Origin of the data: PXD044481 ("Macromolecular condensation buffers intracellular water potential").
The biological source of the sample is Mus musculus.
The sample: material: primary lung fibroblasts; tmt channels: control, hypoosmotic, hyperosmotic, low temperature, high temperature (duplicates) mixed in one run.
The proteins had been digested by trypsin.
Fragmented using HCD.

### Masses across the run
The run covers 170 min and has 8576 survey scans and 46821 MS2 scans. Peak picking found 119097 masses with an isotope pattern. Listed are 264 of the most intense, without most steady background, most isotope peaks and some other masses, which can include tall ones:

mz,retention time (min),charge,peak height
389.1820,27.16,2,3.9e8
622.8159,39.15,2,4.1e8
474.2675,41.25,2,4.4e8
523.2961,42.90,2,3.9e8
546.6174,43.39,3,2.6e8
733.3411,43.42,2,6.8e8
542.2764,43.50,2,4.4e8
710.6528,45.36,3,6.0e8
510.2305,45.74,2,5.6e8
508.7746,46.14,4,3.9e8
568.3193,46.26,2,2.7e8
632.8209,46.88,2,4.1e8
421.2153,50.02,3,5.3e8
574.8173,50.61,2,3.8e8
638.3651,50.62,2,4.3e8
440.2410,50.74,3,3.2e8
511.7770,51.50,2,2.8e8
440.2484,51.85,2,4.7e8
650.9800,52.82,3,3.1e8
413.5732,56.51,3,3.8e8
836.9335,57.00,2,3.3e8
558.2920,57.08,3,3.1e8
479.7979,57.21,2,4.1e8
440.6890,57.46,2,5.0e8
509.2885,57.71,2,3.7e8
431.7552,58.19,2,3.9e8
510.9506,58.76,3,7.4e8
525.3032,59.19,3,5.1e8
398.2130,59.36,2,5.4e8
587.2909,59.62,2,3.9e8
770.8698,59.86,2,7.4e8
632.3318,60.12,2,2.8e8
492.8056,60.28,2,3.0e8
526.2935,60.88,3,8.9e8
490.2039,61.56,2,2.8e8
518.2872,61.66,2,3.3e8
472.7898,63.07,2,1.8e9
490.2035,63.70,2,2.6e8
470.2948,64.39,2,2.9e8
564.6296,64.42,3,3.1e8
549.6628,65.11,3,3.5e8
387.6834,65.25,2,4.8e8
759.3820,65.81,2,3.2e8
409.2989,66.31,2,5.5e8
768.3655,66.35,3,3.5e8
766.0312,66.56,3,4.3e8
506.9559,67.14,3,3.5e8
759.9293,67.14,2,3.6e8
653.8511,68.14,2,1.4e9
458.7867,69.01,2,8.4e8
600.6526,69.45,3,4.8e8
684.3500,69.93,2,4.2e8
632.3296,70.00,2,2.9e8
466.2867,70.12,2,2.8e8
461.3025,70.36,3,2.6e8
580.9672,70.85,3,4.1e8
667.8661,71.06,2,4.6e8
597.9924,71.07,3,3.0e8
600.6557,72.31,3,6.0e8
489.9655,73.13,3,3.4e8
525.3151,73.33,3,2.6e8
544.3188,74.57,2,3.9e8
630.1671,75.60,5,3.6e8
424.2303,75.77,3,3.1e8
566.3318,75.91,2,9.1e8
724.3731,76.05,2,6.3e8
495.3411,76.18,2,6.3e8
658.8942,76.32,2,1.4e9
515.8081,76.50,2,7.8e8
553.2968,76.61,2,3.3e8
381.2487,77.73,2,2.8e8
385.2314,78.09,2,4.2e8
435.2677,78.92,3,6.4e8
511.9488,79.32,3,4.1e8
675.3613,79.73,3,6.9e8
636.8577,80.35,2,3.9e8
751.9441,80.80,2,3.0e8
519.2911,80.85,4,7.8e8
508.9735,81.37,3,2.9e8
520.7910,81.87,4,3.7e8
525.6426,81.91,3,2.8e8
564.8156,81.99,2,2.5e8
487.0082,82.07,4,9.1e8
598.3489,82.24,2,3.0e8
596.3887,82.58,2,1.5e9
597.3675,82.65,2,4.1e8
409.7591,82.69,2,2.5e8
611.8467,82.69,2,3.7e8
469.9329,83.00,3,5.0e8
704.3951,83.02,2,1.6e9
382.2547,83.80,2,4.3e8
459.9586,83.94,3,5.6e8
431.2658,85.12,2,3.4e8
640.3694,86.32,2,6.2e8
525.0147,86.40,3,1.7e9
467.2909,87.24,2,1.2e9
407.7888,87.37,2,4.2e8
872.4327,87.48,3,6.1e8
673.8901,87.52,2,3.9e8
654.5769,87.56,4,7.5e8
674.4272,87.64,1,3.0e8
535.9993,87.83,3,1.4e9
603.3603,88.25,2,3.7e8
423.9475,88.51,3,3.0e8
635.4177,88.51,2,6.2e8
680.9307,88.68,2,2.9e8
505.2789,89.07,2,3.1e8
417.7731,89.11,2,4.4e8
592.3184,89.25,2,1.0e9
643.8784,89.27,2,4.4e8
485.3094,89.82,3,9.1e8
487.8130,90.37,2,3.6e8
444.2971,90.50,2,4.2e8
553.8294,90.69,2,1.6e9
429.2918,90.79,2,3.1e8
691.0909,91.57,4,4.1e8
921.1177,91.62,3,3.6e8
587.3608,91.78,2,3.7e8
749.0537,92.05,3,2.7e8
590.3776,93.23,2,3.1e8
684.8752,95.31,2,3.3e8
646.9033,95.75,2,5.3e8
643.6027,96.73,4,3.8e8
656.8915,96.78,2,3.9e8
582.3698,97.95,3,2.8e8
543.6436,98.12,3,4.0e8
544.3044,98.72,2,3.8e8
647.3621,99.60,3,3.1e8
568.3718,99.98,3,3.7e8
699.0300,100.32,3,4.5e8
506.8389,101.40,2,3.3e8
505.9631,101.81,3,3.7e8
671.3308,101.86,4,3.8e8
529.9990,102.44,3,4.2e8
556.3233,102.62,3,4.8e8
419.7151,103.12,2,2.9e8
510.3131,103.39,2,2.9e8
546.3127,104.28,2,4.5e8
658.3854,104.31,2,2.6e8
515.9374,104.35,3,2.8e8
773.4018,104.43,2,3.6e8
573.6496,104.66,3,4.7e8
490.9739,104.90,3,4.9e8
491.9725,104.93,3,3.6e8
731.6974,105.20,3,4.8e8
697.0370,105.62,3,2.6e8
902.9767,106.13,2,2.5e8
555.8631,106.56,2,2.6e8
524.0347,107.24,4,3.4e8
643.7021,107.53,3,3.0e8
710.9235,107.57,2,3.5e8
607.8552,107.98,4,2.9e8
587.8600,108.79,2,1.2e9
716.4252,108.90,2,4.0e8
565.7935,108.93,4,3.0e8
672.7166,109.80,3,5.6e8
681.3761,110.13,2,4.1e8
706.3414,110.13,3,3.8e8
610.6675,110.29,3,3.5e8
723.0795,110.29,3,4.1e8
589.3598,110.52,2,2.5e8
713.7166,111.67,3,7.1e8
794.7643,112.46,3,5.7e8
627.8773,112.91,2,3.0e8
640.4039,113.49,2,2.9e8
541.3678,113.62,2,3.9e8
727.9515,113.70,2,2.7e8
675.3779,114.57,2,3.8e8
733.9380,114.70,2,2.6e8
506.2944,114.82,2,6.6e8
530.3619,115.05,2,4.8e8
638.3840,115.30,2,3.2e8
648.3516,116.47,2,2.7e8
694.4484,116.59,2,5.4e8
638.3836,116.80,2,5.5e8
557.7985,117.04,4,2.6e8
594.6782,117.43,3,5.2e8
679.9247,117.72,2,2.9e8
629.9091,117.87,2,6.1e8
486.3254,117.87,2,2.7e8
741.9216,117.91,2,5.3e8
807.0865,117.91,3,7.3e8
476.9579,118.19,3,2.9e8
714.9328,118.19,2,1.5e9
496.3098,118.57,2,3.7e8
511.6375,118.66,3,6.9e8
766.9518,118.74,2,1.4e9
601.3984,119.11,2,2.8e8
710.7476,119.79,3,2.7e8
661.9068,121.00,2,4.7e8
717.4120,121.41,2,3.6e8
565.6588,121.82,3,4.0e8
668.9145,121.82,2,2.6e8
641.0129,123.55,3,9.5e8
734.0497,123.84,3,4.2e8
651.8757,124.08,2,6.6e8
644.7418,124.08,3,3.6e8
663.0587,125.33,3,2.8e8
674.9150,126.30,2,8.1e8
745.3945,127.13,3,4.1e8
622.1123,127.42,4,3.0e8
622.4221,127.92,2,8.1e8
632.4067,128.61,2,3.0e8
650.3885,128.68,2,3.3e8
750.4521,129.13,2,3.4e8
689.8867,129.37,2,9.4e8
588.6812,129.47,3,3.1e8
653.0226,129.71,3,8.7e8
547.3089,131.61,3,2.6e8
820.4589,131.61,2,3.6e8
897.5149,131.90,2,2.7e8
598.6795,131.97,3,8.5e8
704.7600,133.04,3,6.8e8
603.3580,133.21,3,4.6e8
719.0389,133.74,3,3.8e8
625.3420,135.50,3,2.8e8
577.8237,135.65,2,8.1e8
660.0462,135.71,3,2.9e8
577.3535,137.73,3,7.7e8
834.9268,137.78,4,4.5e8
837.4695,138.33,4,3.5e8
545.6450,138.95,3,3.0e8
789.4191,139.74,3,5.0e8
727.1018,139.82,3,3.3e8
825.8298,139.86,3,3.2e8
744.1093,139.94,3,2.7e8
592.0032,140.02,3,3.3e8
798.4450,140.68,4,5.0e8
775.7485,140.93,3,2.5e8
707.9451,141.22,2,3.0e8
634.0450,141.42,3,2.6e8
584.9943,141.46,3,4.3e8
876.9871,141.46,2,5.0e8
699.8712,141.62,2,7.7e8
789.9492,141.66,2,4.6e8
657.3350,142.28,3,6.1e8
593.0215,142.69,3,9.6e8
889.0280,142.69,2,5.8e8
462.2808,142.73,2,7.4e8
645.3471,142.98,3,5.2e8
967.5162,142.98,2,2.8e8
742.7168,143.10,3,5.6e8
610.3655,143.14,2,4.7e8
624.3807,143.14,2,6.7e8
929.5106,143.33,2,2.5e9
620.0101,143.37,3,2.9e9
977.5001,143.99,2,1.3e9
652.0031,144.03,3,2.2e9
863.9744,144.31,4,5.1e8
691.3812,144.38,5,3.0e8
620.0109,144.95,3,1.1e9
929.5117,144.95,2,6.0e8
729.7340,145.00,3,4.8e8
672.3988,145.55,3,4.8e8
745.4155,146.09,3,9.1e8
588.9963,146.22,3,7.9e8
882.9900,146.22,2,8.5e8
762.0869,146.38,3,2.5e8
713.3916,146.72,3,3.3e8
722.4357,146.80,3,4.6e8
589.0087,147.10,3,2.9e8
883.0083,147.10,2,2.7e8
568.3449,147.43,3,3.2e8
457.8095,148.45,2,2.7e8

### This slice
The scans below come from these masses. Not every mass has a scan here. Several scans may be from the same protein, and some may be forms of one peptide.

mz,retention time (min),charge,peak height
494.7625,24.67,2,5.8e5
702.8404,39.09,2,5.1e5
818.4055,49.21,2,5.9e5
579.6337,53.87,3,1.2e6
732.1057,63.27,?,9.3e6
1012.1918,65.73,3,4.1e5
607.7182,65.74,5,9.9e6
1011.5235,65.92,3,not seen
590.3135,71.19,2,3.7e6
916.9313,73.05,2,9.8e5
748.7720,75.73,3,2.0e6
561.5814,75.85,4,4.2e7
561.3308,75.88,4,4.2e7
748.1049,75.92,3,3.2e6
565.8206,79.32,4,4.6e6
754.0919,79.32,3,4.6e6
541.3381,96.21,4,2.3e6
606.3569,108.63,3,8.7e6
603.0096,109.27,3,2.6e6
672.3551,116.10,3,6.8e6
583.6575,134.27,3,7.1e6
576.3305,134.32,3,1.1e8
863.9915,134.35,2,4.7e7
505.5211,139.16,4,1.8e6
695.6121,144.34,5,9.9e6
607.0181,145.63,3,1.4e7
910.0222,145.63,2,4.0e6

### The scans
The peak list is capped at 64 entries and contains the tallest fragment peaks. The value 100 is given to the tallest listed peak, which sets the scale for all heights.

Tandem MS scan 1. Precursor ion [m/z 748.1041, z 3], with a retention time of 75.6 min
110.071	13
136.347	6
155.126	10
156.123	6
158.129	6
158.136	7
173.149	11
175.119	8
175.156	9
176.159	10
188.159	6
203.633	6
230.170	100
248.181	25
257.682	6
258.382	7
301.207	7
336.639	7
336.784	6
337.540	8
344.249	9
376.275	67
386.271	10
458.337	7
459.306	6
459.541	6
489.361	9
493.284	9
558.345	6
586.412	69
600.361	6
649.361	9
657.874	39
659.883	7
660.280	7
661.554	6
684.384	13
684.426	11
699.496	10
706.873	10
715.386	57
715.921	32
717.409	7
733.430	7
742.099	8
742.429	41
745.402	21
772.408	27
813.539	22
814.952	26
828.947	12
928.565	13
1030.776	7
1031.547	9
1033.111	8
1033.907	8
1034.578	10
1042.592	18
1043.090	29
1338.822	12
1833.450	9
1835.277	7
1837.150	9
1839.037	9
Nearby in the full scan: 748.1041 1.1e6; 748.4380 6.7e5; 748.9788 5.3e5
Fragment annotation: 230.17 (whole tag), 586.41 (y3+), 376.28 (y1+), 715.39 (b8++), 742.43 (prec-NH3+++), 657.87 (b7++), 772.41 (b9++), 813.54 (y5+), 745.40 (b4+), 928.57 (y6+), 828.95 (b10++), 699.50 (y4+), 386.27 (b1+), 706.87 (b8-NH3++), 489.36 (y2+), 1839.04 (y12-H2O+), 649.36 (b7-NH3++), 742.10 (prec-H2O+++), 717.41 (a4+), 600.36 (b6++)
What it could be:
1. (tmt)-RETEPK(tmt)DDNLPIK(tmt) (prob. 99%)
Protein: CD2-associated protein (Cd2ap, Q9JLQ0)

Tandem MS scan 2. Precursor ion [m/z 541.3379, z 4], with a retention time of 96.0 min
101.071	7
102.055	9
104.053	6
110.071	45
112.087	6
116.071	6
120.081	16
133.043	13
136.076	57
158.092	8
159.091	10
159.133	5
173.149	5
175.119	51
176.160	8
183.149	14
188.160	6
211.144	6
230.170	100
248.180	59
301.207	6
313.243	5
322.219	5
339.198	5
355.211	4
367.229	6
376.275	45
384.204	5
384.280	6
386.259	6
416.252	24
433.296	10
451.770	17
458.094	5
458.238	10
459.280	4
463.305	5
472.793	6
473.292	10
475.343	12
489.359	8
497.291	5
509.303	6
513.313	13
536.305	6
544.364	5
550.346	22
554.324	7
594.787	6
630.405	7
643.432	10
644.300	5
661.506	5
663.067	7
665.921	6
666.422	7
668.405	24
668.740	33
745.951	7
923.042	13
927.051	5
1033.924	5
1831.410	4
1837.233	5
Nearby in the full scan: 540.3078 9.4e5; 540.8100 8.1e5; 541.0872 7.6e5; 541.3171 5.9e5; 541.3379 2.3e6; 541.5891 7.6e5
Fragment annotation: no assignments
What it could be: no peptide assigned

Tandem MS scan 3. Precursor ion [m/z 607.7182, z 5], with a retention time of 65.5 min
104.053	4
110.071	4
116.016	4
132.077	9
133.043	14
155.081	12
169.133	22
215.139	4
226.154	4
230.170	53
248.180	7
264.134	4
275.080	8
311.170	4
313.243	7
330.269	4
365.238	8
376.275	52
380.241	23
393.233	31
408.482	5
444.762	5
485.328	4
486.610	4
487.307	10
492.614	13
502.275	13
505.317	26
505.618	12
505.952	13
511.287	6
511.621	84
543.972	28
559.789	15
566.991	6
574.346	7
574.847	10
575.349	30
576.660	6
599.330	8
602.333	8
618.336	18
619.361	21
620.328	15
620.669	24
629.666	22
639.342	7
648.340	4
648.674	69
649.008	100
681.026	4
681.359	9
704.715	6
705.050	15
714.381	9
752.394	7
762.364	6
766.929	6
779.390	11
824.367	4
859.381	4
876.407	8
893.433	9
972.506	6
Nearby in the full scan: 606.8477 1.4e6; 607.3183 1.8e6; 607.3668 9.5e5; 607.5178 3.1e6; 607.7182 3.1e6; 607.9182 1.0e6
Fragment annotation: 649.01 (b12+++ 13C), 511.62 (b8+++), 648.67 (b12+++), 230.17 (whole tag), 376.28 (y1+), 543.97 (b9+++), 505.32 (y2+), 380.24 (b3++), 629.67 (b11+++), 619.36 (y3+), 559.79 (b6++), 133.04 (imm(C(cam))), 502.28 (b5++), 492.61 (b7+++), 155.08 (GP internal), 779.39 (y4+), 487.31 (y2-H2O+), 893.43 (y5+), 681.36 (b13+++ 13C), 876.41 (y5-NH3+), 602.33 (y3-NH3+), 275.08 (NC(cam) internal), 766.93 (b8++), 972.51 (b12++), 762.36 (y4-NH3+), 444.76 (b4++), 311.17 (PVN internal), 681.03 (b13+++)
What it could be:
1. (tmt)-K(tmt)GDEDDK(tmt)GPPC(cam)GPVNC(cam)NEK(tmt) selected as M+2 (prob. 99%)
Protein: Proteasome activator complex subunit 1 (Psme1, P97371)

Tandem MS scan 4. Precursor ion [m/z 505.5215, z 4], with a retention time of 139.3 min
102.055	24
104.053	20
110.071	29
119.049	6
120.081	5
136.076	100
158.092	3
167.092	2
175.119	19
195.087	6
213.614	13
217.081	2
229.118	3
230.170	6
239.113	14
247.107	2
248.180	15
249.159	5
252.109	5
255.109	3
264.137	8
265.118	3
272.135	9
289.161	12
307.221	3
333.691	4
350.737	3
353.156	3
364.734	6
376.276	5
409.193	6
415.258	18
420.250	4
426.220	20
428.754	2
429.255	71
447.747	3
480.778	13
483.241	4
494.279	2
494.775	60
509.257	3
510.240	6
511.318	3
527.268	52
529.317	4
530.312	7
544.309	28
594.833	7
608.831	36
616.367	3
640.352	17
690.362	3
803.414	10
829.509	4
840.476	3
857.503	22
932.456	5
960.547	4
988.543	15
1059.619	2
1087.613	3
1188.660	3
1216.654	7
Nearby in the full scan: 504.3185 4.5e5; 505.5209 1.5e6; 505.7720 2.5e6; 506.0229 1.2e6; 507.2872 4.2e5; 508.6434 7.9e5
Fragment annotation: 136.08 (imm(Y)), 429.26 (b6++), 494.78 (b7++), 527.27 (y4+), 608.83 (b9++), 110.07 (imm(H)), 544.31 (b8++), 102.06 (imm(E)), 857.50 (b6+), 426.22 (y3+), 104.05 (imm(M)), 175.12 (y1+), 640.35 (y5+), 988.54 (b7+), 239.11 (TH internal), 213.61 (y3++), 289.16 (y2+), 803.41 (y6+), 272.14 (y2-NH3+), 264.14 (y4++), 1216.65 (b9+), 409.19 (y3-NH3+), 364.73 (b5++), 230.17 (whole tag), 510.24 (y4-NH3+), 252.11 (HN internal), 932.46 (y7+), 829.51 (a6+), 960.55 (a7+), 420.25 (b6-H2O++), 229.12 (VE internal), 1188.66 (a9+), 1087.61 (b8+), 511.32 (b3-NH3+), 840.48 (b6-NH3+), 690.36 (b10++), 509.26 (y4-H2O+), 353.16 (THN internal), 158.09 (y1-NH3+), 1059.62 (a8+), 217.08 (SE internal)
What it could be:
1. (tmt)-RAALSEMVEYITHNR (prob. 99%)
Protein: MKIAA0044 protein (Ppp2r5c, Q6ZQK4)

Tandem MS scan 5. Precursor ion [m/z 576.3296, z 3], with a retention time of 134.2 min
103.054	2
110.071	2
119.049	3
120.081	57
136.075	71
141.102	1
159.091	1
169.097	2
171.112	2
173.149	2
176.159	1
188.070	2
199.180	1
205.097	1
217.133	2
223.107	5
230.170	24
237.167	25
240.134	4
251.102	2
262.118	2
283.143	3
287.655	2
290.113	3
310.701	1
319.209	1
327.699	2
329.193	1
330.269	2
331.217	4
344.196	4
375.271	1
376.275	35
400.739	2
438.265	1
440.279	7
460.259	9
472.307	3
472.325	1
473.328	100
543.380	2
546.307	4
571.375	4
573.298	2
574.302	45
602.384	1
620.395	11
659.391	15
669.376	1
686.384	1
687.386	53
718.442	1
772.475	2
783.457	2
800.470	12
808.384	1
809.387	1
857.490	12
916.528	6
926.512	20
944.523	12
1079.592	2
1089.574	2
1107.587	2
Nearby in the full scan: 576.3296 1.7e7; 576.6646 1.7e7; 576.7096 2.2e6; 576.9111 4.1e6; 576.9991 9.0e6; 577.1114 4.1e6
Fragment annotation: 473.33 (y2+), 136.08 (imm(Y)), 120.08 (imm(F)), 687.39 (b4+), 574.30 (b3+), 376.28 (y1+), 237.17 (y2++), 230.17 (whole tag), 926.51 (b7-H2O+), 659.39 (a4+), 800.47 (b5+), 857.49 (b6+), 944.52 (b7+), 620.40 (y3+), 460.26 (b2+), 916.53 (a7+), 223.11 (SY-CO internal), 546.31 (a3+), 331.22 (b1+), 1079.59 (a8+), 772.48 (a5+), 1107.59 (b8+), 171.11 (LG internal), 783.46 (y4+), 1089.57 (b8-H2O+), 251.10 (SY internal), 310.70 (y3++), 669.38 (b4-H2O+), 602.38 (y3-H2O+)
What it could be:
1. (tmt)-TENLLGSYFPK(tmt) (prob. 99%)
Protein: Proteasome activator complex subunit 1 (Psme1, P97371)

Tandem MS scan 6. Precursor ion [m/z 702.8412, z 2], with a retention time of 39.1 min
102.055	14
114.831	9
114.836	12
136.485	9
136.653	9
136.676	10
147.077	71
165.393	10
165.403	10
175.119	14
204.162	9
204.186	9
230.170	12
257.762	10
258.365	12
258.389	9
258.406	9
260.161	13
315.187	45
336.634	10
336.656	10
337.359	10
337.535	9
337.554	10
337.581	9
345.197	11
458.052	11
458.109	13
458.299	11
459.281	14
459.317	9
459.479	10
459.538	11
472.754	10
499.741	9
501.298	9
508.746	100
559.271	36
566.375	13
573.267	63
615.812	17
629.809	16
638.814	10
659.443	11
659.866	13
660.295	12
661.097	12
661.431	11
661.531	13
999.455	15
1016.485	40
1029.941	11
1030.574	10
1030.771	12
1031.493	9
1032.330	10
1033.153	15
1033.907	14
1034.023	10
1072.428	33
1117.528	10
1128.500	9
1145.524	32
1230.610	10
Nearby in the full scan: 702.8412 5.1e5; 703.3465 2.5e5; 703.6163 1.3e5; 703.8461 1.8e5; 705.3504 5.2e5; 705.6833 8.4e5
Fragment annotation: no assignments
What it could be: no peptide assigned

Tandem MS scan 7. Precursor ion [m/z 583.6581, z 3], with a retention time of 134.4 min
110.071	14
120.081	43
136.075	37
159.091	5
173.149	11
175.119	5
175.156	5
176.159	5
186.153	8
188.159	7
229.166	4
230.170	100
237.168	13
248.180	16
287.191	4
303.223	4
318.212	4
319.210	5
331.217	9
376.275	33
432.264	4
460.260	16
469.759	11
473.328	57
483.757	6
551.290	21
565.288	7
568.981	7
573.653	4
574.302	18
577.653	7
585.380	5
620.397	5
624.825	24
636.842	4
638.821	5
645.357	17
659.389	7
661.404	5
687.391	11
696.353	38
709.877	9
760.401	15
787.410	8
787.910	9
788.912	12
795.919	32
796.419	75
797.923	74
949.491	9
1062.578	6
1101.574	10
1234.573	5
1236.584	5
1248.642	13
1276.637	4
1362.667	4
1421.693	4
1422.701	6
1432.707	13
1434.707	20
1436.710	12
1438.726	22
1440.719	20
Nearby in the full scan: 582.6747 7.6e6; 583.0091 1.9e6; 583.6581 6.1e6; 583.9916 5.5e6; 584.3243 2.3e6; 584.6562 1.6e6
Fragment annotation: no assignments
What it could be: no reliable match

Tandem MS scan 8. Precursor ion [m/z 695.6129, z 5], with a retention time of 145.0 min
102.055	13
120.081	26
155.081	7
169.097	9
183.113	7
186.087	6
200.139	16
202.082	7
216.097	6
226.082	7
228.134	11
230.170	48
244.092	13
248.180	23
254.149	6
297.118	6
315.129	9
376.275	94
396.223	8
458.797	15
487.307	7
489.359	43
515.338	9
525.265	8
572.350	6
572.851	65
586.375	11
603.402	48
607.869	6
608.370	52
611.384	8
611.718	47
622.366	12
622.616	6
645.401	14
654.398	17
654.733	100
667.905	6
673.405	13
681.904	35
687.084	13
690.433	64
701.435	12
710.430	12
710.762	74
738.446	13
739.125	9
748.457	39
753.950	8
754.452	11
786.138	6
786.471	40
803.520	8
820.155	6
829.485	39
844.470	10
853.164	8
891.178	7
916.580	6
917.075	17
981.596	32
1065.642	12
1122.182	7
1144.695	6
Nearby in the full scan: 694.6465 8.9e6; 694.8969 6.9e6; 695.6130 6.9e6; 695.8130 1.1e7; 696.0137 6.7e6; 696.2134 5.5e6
Fragment annotation: 654.73 (b11+++), 376.28 (y1+), 710.76 (b13+++), 572.85 (b6++), 690.43 (y4+), 608.37 (b7++), 230.17 (whole tag), 603.40 (y3+), 611.72 (b10+++), 489.36 (y2+), 786.47 (b15+++), 748.46 (b14+++), 829.49 (b16+++), 681.90 (b8++), 981.60 (b11++), 120.08 (imm(F)), 917.08 (b10++), 200.14 (LN-CO internal), 458.80 (b4++), 738.45 (b9++), 687.08 (b12+++), 244.09 (NE internal), 102.06 (imm(E)), 673.41 (y4-NH3+), 1065.64 (b13++), 228.13 (LN internal), 586.38 (y3-NH3+), 169.10 (PA internal), 515.34 (b5++), 315.13 (NEA internal), 853.16 (b17+++), 396.22 (PALN internal), 525.27 (PALNE internal), 803.52 (y5+), 226.08 (NE-H2O internal), 891.18 (b18+++), 487.31 (K(tmt)E internal), 202.08 (SN internal), 1122.18 (b14++), 297.12 (NEA-H2O internal), 1144.70 (b6+), 216.10 (NE-CO internal), 916.58 (b4+), 186.09 (AN internal)
What it could be:
1. (tmt)-K(tmt)ISELDAFLK(tmt)EPALNEANLSNLK(tmt) (prob. 99%)
Protein: Proteasome activator complex subunit 1 (Psme1, P97371)

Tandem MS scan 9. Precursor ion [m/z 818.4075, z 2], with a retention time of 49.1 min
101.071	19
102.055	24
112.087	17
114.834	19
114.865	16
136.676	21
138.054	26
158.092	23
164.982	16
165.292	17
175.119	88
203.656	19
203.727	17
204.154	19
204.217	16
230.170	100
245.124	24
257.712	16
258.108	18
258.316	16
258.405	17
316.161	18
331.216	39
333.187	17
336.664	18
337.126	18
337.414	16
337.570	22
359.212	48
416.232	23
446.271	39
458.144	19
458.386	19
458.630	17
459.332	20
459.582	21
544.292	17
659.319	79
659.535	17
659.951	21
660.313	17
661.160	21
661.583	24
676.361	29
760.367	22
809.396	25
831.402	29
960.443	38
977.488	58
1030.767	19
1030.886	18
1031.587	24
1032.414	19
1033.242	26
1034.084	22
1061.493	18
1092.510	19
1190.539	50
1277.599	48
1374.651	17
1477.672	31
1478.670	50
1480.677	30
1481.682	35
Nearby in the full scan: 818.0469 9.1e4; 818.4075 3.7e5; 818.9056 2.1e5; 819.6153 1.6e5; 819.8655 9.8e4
Fragment annotation: 230.17 (whole tag), 175.12 (y1+), 659.32 (b4+), 977.49 (y9+), 1190.54 (b9+), 1277.60 (y12+), 359.21 (b1+), 446.27 (y4+), 331.22 (a1+), 960.44 (b7+), 831.40 (b6+), 676.36 (y6+), 809.40 (prec-H2O++), 102.06 (imm(E)), 245.12 (y2-NH3+), 416.23 (b2+), 158.09 (y1-NH3+), 760.37 (b5+), 101.07 (imm(Q)), 1092.51 (y10+), 316.16 (y3-NH3+), 1061.49 (b8+), 544.29 (b3+), 333.19 (y3+), 112.09 (imm(R-NH3)), 1374.65 (b11+)
What it could be:
1. (tmt)-EGQDTAETEIASR (prob. 99%)
Protein: MKIAA0044 protein (Ppp2r5c, Q6ZQK4)

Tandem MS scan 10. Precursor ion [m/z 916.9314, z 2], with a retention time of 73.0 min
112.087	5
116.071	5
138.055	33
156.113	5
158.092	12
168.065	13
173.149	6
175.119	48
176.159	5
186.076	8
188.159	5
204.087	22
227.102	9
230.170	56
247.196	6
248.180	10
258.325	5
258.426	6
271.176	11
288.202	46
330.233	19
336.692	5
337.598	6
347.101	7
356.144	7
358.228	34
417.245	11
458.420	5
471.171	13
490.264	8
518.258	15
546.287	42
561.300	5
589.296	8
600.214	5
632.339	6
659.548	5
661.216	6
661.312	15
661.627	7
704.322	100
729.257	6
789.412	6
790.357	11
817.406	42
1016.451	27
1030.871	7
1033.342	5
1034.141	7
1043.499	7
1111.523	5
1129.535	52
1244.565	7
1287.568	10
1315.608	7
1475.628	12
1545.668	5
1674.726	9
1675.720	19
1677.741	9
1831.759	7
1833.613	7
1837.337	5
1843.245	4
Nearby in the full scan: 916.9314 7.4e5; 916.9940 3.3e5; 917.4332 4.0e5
Fragment annotation: 704.32 (b4+), 230.17 (whole tag), 1129.54 (y9+), 175.12 (y1+), 288.20 (y2+), 546.29 (y4+), 817.41 (b5+), 358.23 (b1+), 1016.45 (y8+), 330.23 (a1+), 518.26 (b2+), 661.31 (y5+), 471.17 (PEED internal), 158.09 (y1-NH3+), 1475.63 (y12+), 417.25 (y3+), 790.36 (y6+), 271.18 (y2-NH3+), 1287.57 (b9+), 227.10 (PE internal), 490.26 (a2+), 589.30 (b3+), 1043.50 (b7+), 347.10 (C(cam)AD internal), 1315.61 (y11+), 1244.57 (y10+), 356.14 (PEE internal), 789.41 (a5+), 729.26 (PEEDEE internal), 1545.67 (b11+), 561.30 (a3+), 112.09 (imm(R-NH3)), 600.21 (PEEDE internal), 1111.52 (y9-H2O+)
What it could be:
1. (tmt)-QC(cam)ADLPEEDEELR (prob. 99%)
Protein: Vacuolar protein sorting-associated protein 18 homolog (Vps18, Q8R307)

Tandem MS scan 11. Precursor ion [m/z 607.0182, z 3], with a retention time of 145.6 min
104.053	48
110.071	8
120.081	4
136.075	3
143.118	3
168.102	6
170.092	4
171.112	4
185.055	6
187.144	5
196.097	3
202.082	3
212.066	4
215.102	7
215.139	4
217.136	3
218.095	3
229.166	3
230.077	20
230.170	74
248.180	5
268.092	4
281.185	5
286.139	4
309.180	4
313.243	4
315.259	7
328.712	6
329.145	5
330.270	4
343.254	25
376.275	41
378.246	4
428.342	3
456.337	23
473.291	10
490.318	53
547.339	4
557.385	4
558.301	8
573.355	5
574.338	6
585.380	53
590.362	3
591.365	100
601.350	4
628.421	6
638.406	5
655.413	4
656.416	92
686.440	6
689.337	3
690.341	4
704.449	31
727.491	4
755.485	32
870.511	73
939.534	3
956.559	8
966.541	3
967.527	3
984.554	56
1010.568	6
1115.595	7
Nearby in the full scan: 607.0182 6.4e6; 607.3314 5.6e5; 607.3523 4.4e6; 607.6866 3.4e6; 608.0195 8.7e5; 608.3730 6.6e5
Fragment annotation: 591.37 (y3+), 656.42 (b4+), 230.17 (whole tag), 870.51 (b6+), 984.55 (b7+), 490.32 (y2+), 585.38 (b3+), 104.05 (imm(M)), 376.28 (y1+), 755.49 (b5+), 704.45 (y4+), 343.25 (b1+), 456.34 (b2+), 230.08 (DN internal), 473.29 (y2-NH3+), 956.56 (a7+), 215.10 (VD internal), 315.26 (a1+), 1115.60 (b8+), 574.34 (y3-NH3+), 628.42 (a4+), 686.44 (y4-H2O+), 187.14 (LT-CO internal), 638.41 (b4-H2O+), 329.15 (VDN internal), 573.36 (y3-H2O+), 215.14 (LT internal), 171.11 (AV internal), 727.49 (a5+), 557.39 (a3+), 286.14 (AVD internal), 202.08 (DN-CO internal), 428.34 (a2+), 966.54 (b7-H2O+), 967.53 (b7-NH3+), 143.12 (AV-CO internal)
What it could be:
1. (tmt)-LIEAVDNMLTNK(tmt) (prob. 99%)
Protein: EH domain-containing protein 4 (Ehd4, Q9EQP2)

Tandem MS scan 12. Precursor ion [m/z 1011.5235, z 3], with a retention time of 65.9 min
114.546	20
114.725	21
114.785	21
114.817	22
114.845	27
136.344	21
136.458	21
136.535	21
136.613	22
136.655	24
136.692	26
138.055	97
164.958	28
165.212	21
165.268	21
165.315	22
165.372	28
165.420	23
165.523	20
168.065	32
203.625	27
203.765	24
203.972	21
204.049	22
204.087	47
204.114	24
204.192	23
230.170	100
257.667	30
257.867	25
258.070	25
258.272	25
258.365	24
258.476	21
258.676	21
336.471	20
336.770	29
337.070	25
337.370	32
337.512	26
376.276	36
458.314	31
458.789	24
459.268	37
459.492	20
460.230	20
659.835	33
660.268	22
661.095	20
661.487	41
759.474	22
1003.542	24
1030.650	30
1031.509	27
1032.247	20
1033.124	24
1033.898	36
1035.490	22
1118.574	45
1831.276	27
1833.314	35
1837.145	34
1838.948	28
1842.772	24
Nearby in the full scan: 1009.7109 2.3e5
Fragment annotation: 230.17 (whole tag), 1118.57 (b6+), 376.28 (y1+), 1003.54 (b5+), 759.47 (b3+)
What it could be:
1. (tmt)-K(tmt)GDEDDK(tmt)GPPC(cam)GPVNC(cam)NEK(tmt) (prob. 60%)
Protein: Proteasome activator complex subunit 1 (Psme1, P97371), if the peptide is right

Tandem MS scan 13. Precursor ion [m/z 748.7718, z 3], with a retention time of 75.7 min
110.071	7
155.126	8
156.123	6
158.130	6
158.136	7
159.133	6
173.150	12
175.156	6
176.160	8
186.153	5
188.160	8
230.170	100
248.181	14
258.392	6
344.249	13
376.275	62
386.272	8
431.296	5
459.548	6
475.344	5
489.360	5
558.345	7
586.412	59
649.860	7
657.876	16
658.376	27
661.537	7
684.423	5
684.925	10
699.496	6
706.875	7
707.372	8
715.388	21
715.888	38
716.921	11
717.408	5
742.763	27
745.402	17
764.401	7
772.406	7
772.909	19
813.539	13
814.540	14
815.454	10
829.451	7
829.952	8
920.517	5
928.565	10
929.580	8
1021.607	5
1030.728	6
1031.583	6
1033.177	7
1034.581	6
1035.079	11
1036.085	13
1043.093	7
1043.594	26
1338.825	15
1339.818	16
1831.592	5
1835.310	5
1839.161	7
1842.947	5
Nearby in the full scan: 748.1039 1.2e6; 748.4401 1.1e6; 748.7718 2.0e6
Fragment annotation: 230.17 (whole tag), 376.28 (y1+), 586.41 (y3+), 715.89 (b8++ 13C), 658.38 (b7++ 13C), 1043.59 (y7+), 715.39 (b8++), 772.91 (b9++ 13C), 745.40 (b4+), 657.88 (b7++), 814.54 (y5+ 13C), 813.54 (y5+), 928.57 (y6+), 386.27 (b1+), 707.37 (b8-NH3++ 13C), 706.88 (b8-NH3++), 772.41 (b9++), 699.50 (y4+), 717.41 (a4+), 489.36 (y2+)
What it could be:
1. (tmt)-RETEPK(tmt)DDNLPIK(tmt) selected as M+2 (prob. 99%)
Protein: CD2-associated protein (Cd2ap, Q9JLQ0)

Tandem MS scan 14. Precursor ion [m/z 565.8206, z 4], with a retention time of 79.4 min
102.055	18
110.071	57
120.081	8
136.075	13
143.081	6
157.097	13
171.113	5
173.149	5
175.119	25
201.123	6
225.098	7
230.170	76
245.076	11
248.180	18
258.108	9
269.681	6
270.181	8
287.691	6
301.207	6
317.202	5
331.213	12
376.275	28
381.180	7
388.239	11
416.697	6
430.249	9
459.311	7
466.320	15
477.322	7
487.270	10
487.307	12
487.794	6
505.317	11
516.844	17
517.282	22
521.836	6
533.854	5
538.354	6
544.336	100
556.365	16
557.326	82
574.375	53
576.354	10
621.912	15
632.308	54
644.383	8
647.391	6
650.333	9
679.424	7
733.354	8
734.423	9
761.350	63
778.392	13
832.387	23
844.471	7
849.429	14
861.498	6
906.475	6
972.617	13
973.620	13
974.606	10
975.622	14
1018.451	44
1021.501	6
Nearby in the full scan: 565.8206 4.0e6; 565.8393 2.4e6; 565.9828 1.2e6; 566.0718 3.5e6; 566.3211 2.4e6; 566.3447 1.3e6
Fragment annotation: 230.17 (whole tag), 761.35 (b5+), 632.31 (b4+), 574.38 (y3+), 1018.45 (b8+), 376.28 (y1+), 832.39 (b6+), 517.28 (b3+), 102.06 (imm(E)), 516.84 (y5++), 556.37 (y3-H2O+), 466.32 (y4++), 621.91 (y7++), 388.24 (b2+), 258.11 (AAD internal), 733.35 (a5+), 679.42 (y8++), 477.32 (y2+), 459.31 (y2-H2O+), 287.69 (y3++), 317.20 (b1+)
What it could be:
1. (tmt)-SAEDEAADLPTK(tmt)PTK(tmt) (prob. 99%)
Protein: PEST proteolytic signal-containing nuclear protein (Pcnp, Q6P8I4)

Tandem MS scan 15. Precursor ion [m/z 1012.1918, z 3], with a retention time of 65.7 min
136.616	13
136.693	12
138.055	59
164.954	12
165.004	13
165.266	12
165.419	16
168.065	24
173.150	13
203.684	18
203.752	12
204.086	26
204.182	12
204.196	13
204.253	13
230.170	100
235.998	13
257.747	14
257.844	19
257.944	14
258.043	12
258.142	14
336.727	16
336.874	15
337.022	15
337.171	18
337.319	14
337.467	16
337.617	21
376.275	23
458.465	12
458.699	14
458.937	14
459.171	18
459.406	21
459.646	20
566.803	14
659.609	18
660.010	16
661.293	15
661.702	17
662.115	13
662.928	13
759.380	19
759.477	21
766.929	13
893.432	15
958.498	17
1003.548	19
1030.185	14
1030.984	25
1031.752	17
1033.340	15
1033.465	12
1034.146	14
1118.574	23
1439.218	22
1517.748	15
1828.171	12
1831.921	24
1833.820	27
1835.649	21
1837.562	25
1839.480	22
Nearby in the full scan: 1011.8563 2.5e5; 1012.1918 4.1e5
Fragment annotation: 230.17 (whole tag), 376.28 (y1+), 1118.57 (b6+), 759.48 (b3+), 1003.55 (b5+), 893.43 (y5+), 766.93 (b8++)
What it could be:
1. (tmt)-K(tmt)GDEDDK(tmt)GPPC(cam)GPVNC(cam)NEK(tmt) selected as M+2 (prob. 85%)
Protein: Proteasome activator complex subunit 1 (Psme1, P97371)

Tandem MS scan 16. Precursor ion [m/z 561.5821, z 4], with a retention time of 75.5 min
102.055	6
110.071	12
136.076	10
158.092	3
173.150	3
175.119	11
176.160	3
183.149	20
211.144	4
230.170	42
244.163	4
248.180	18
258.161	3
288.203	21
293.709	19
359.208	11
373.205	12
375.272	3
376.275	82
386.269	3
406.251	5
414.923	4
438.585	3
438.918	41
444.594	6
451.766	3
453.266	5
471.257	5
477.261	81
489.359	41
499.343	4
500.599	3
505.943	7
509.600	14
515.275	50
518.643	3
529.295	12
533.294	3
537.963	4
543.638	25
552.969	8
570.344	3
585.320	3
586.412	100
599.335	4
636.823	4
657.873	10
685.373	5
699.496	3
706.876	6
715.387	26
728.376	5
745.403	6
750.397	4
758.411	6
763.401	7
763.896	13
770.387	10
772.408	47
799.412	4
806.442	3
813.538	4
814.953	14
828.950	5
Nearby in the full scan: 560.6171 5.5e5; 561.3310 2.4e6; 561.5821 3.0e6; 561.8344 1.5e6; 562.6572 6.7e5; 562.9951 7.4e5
Fragment annotation: 586.41 (y3+), 376.28 (y1+), 477.26 (b8+++), 515.28 (b9+++), 772.41 (b9++), 230.17 (whole tag), 489.36 (y2+), 438.92 (b7+++), 715.39 (b8++), 183.15 (LP-CO internal), 293.71 (y3++), 763.90 (b9-NH3++), 373.21 (b4++), 657.87 (b7++), 552.97 (b10+++), 763.40 (b9-H2O++), 706.88 (b8-NH3++), 102.06 (imm(E)), 745.40 (b4+), 685.37 (PK(tmt)DD internal), 828.95 (b10++), 728.38 (b4-NH3+), 799.41 (PK(tmt)DDN internal), 211.14 (LP internal), 599.34 (b3-NH3+), 813.54 (y5+), 258.16 (b2++), 570.34 (PK(tmt)D internal), 699.50 (y4+), 386.27 (b1+), 585.32 (b11+++)
What it could be:
1. (tmt)-RETEPK(tmt)DDNLPIK(tmt) selected as M+1 (prob. 99%)
Protein: CD2-associated protein (Cd2ap, Q9JLQ0)

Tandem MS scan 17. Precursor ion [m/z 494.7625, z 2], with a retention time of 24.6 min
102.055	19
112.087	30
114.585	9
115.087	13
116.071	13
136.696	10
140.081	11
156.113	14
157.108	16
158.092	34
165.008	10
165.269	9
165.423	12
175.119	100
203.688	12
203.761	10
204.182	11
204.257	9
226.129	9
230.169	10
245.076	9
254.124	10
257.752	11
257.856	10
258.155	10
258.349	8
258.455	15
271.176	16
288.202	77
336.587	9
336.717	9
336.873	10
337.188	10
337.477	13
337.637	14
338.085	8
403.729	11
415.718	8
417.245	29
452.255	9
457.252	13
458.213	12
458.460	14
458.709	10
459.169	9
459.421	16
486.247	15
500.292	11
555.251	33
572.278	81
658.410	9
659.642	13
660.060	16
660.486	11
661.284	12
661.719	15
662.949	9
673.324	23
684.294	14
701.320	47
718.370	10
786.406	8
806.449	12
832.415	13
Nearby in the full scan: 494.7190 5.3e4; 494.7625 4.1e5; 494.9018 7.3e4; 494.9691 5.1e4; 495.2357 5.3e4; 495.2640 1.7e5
Fragment annotation: 175.12 (y1+), 572.28 (b5+), 288.20 (y2+), 701.32 (b6+), 158.09 (y1-NH3+), 555.25 (b5-NH3+), 112.09 (imm(R-NH3)), 417.25 (y3+), 673.32 (a6+), 102.06 (imm(E)), 271.18 (y2-NH3+), 157.11 (y1-H2O+), 486.25 (prec-NH3++), 684.29 (b6-NH3+), 457.25 (b4+), 832.42 (y7+), 254.12 (b2-NH3+), 718.37 (y6+), 245.08 (DE internal)
What it could be:
1. RNSVDELR (prob. 99%)
Protein: CD2-associated protein (Cd2ap, Q9JLQ0)

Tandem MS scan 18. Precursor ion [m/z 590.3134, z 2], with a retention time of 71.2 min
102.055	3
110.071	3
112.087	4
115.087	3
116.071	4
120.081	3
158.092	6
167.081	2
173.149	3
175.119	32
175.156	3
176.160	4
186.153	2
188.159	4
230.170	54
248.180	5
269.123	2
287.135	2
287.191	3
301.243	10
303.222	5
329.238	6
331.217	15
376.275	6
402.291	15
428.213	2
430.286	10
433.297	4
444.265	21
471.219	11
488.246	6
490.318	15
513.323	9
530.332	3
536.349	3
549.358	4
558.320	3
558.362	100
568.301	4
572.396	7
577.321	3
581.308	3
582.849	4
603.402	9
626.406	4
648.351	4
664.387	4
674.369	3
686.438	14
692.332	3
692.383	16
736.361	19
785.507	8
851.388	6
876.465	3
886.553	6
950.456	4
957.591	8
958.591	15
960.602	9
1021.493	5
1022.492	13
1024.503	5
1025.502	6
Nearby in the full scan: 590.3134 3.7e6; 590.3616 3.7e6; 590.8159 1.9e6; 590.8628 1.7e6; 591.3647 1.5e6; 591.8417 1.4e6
Fragment annotation: 230.17 (whole tag), 175.12 (y1+), 444.27 (b2+), 736.36 (y6+), 692.38 (b4+), 471.22 (y4-NH3+), 301.24 (a1+), 851.39 (y7+), 488.25 (y4+), 158.09 (y1-NH3+), 329.24 (b1+), 664.39 (a4+), 112.09 (imm(R-NH3)), 120.08 (imm(F)), 674.37 (b4-H2O+), 102.06 (imm(E)), 876.47 (b6+), 581.31 (prec-H2O++), 287.14 (y2-NH3+)
What it could be:
1. (tmt)-VDFTPSER (prob. 95%)
Protein: Vacuolar protein sorting-associated protein 18 homolog (Vps18, Q8R307)

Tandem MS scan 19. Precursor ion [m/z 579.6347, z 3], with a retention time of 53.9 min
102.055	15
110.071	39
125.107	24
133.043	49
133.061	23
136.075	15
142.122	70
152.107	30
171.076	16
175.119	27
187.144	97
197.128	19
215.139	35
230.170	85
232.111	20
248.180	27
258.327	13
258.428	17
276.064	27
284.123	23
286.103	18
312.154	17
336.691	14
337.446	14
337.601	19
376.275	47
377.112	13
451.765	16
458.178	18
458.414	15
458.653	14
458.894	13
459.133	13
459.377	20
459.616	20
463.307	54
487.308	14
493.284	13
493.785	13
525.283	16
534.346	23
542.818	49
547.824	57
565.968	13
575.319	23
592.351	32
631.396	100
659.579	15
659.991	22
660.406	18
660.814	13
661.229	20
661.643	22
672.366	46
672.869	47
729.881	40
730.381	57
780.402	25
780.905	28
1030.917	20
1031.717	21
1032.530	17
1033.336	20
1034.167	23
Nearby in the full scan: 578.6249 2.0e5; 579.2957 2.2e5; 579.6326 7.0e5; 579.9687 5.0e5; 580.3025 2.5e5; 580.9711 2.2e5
Fragment annotation: no assignments
What it could be: no peptide assigned

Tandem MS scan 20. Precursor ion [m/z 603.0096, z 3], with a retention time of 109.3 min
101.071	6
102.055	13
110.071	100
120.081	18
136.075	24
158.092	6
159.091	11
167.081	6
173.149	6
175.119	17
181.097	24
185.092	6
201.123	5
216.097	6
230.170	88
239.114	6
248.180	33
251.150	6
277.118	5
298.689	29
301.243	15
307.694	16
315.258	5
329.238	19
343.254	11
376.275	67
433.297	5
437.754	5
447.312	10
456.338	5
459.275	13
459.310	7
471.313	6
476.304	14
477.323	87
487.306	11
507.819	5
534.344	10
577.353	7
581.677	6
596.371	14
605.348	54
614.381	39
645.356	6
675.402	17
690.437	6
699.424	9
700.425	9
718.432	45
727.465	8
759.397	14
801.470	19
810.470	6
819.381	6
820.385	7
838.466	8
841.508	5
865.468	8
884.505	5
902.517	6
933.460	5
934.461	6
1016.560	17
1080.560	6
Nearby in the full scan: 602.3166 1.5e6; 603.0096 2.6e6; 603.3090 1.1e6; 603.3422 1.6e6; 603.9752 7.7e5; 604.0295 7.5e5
Fragment annotation: 110.07 (imm(H)), 230.17 (whole tag), 477.32 (y2+), 376.28 (y1+), 605.35 (b3+), 718.43 (b4+), 614.38 (y3+), 298.69 (y3-H2O++), 329.24 (b1+), 801.47 (b5-CH4SO+), 120.08 (imm(F)), 1016.56 (b7-CH4SO+), 307.69 (y3++), 301.24 (a1+), 596.37 (y3-H2O+), 476.30 (b2+), 102.06 (imm(E)), 700.43 (b4-H2O+), 865.47 (b5+), 727.47 (y4+), 577.35 (a3+), 459.31 (y2-H2O+), 216.10 (TN internal), 902.52 (b6-CH4SO+), 690.44 (a4+), 251.15 (LH internal), 581.68 (prec-CH4SO+++), 239.11 (HT internal), 1080.56 (b7+), 277.12 (FE internal), 841.51 (y5+)
What it could be:
1. (tmt)-VFELM(ox)TNLHTK(tmt) (prob. 99%)
Protein: Proteasome activator complex subunit 1 (Psme1, P97371)

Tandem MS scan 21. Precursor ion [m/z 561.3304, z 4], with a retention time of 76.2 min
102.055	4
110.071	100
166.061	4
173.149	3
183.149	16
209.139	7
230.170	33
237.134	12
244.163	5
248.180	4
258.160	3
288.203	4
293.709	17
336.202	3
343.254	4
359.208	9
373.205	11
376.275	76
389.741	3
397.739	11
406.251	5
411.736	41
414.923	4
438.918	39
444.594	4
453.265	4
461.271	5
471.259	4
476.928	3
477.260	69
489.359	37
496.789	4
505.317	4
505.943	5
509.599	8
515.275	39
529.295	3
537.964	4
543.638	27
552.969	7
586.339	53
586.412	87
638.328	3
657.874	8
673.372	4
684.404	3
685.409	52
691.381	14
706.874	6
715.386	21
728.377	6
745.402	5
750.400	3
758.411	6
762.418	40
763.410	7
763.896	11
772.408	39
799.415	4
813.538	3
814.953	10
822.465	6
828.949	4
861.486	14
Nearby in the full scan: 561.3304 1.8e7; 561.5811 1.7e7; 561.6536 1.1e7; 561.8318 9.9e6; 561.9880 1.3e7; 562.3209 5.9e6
The same neutral mass as scan 1, in a different charge state. Shared peaks include that scan's b7++, b8++, b9++, b10++, y1+, y2+, y3+ and y5+.
Fragment annotation: 586.41 (y3+), 376.28 (y1+), 477.26 (b8+++), 685.41 (TEPK(tmt) internal), 515.28 (b9+++), 772.41 (b9++), 438.92 (b7+++), 489.36 (y2+), 230.17 (whole tag), 715.39 (b8++), 293.71 (y3++), 373.21 (b4++), 763.90 (b9-NH3++), 657.87 (b7++), 763.41 (b9-H2O++), 552.97 (b10+++), 706.87 (b8-NH3++), 728.38 (b4-NH3+), 745.40 (b4+), 102.06 (imm(E)), 799.42 (PK(tmt)DDN internal), 828.95 (b10++), 813.54 (y5+), 258.16 (b2++)
What it could be:
1. (tmt)-RETEPK(tmt)DDNLPIK(tmt) (prob. 99%)
Protein: CD2-associated protein (Cd2ap, Q9JLQ0)

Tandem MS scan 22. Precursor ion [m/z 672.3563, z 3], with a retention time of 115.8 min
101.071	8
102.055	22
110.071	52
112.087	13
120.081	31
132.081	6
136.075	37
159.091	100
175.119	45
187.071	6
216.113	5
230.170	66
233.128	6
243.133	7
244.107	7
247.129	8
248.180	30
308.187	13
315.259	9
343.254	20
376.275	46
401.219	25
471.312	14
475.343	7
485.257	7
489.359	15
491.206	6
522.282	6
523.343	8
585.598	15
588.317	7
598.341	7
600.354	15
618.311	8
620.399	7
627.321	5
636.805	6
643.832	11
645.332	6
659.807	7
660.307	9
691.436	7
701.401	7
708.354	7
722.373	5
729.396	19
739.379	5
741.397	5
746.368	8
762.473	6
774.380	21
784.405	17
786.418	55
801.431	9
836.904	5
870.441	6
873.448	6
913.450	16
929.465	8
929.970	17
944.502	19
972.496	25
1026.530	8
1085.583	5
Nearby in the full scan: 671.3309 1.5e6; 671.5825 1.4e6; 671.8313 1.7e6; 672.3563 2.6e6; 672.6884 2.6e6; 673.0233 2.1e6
Fragment annotation: 159.09 (imm(W)), 230.17 (whole tag), 786.42 (b5+), 175.12 (y1+), 972.50 (b6+), 401.22 (y7++), 102.06 (imm(E)), 343.25 (b1+), 729.40 (b4+), 944.50 (a6+), 784.41 (y7-NH3+), 913.45 (y8-NH3+), 600.35 (b3+), 471.31 (b2+), 308.19 (y5++), 112.09 (imm(R-NH3)), 643.83 (y11++), 801.43 (y7+), 315.26 (a1+), 101.07 (imm(Q)), 1026.53 (y9-NH3+), 701.40 (a4+), 243.13 (y4-NH3++), 244.11 (GW internal), 598.34 (y5-NH3+), 708.35 (y12++), 485.26 (y4-NH3+), 522.28 (y9++), 187.07 (EG internal), 216.11 (GW-CO internal), 1085.58 (b7+), 836.90 (y14++)
What it could be:
1. (tmt)-LQEEGWLEGELNGRR (prob. 99%)
Protein: CD2-associated protein (Cd2ap, Q9JLQ0)

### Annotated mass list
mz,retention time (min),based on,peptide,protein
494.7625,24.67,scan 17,RNSVDELR,Cd2ap
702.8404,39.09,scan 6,no label,-
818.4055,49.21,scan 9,(tmt)-EGQDTAETEIASR,Ppp2r5c
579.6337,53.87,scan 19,no label,-
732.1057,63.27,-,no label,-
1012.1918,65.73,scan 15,(tmt)-K(tmt)GDEDDK(tmt)GPPC(cam)GPVNC(cam)NEK(tmt) selected as M+2,Psme1
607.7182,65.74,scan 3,(tmt)-K(tmt)GDEDDK(tmt)GPPC(cam)GPVNC(cam)NEK(tmt) selected as M+2,Psme1
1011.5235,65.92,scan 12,(tmt)-K(tmt)GDEDDK(tmt)GPPC(cam)GPVNC(cam)NEK(tmt) (uncertain),"Psme1, if the peptide is right"
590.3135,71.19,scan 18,(tmt)-VDFTPSER,Vps18
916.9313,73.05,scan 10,(tmt)-QC(cam)ADLPEEDEELR,Vps18
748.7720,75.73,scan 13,(tmt)-RETEPK(tmt)DDNLPIK(tmt) selected as M+2,Cd2ap
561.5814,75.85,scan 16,(tmt)-RETEPK(tmt)DDNLPIK(tmt) selected as M+1,Cd2ap
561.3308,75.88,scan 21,(tmt)-RETEPK(tmt)DDNLPIK(tmt),Cd2ap
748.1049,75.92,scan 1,(tmt)-RETEPK(tmt)DDNLPIK(tmt),Cd2ap
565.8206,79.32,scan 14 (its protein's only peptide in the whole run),(tmt)-SAEDEAADLPTK(tmt)PTK(tmt),Pcnp (rests on one peptide)
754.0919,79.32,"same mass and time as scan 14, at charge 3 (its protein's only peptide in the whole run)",(tmt)-SAEDEAADLPTK(tmt)PTK(tmt),Pcnp (rests on one peptide)
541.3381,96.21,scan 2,no label,-
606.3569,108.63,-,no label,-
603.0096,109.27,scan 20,(tmt)-VFELM(ox)TNLHTK(tmt),Psme1
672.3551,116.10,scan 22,(tmt)-LQEEGWLEGELNGRR,Cd2ap
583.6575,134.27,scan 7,no label,-
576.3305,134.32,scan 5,(tmt)-TENLLGSYFPK(tmt),Psme1
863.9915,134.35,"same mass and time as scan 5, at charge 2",(tmt)-TENLLGSYFPK(tmt),Psme1
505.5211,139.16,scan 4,(tmt)-RAALSEMVEYITHNR,Ppp2r5c
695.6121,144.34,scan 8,(tmt)-K(tmt)ISELDAFLK(tmt)EPALNEANLSNLK(tmt),Psme1
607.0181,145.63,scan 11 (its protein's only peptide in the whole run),(tmt)-LIEAVDNMLTNK(tmt),Ehd4 (rests on one peptide)
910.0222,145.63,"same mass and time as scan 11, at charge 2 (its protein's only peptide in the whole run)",(tmt)-LIEAVDNMLTNK(tmt),Ehd4 (rests on one peptide)

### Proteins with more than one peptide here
- Scans 1, 13, 16, 17, 21 and 22: 3 peptides of CD2-associated protein (Cd2ap, Q9JLQ0). These scans cover residues 32-46, 59-71 and 578-585 of its 637 residues.
- Scans 3, 5, 8, 15 and 20: 4 peptides of Proteasome activator complex subunit 1 (Psme1, P97371). These scans cover residues 25-58, 91-109 and 156-166 of its 249 residues. Scan 12 may belong here too.
- Scans 4 and 9: 2 peptides of MKIAA0044 protein (Ppp2r5c, Q6ZQK4). These scans cover residues 40-52 and 144-158 of its 458 residues.
- Scans 10 and 18: 2 peptides of Vacuolar protein sorting-associated protein 18 homolog (Vps18, Q8R307). These scans cover residues 49-56 and 740-752 of its 973 residues.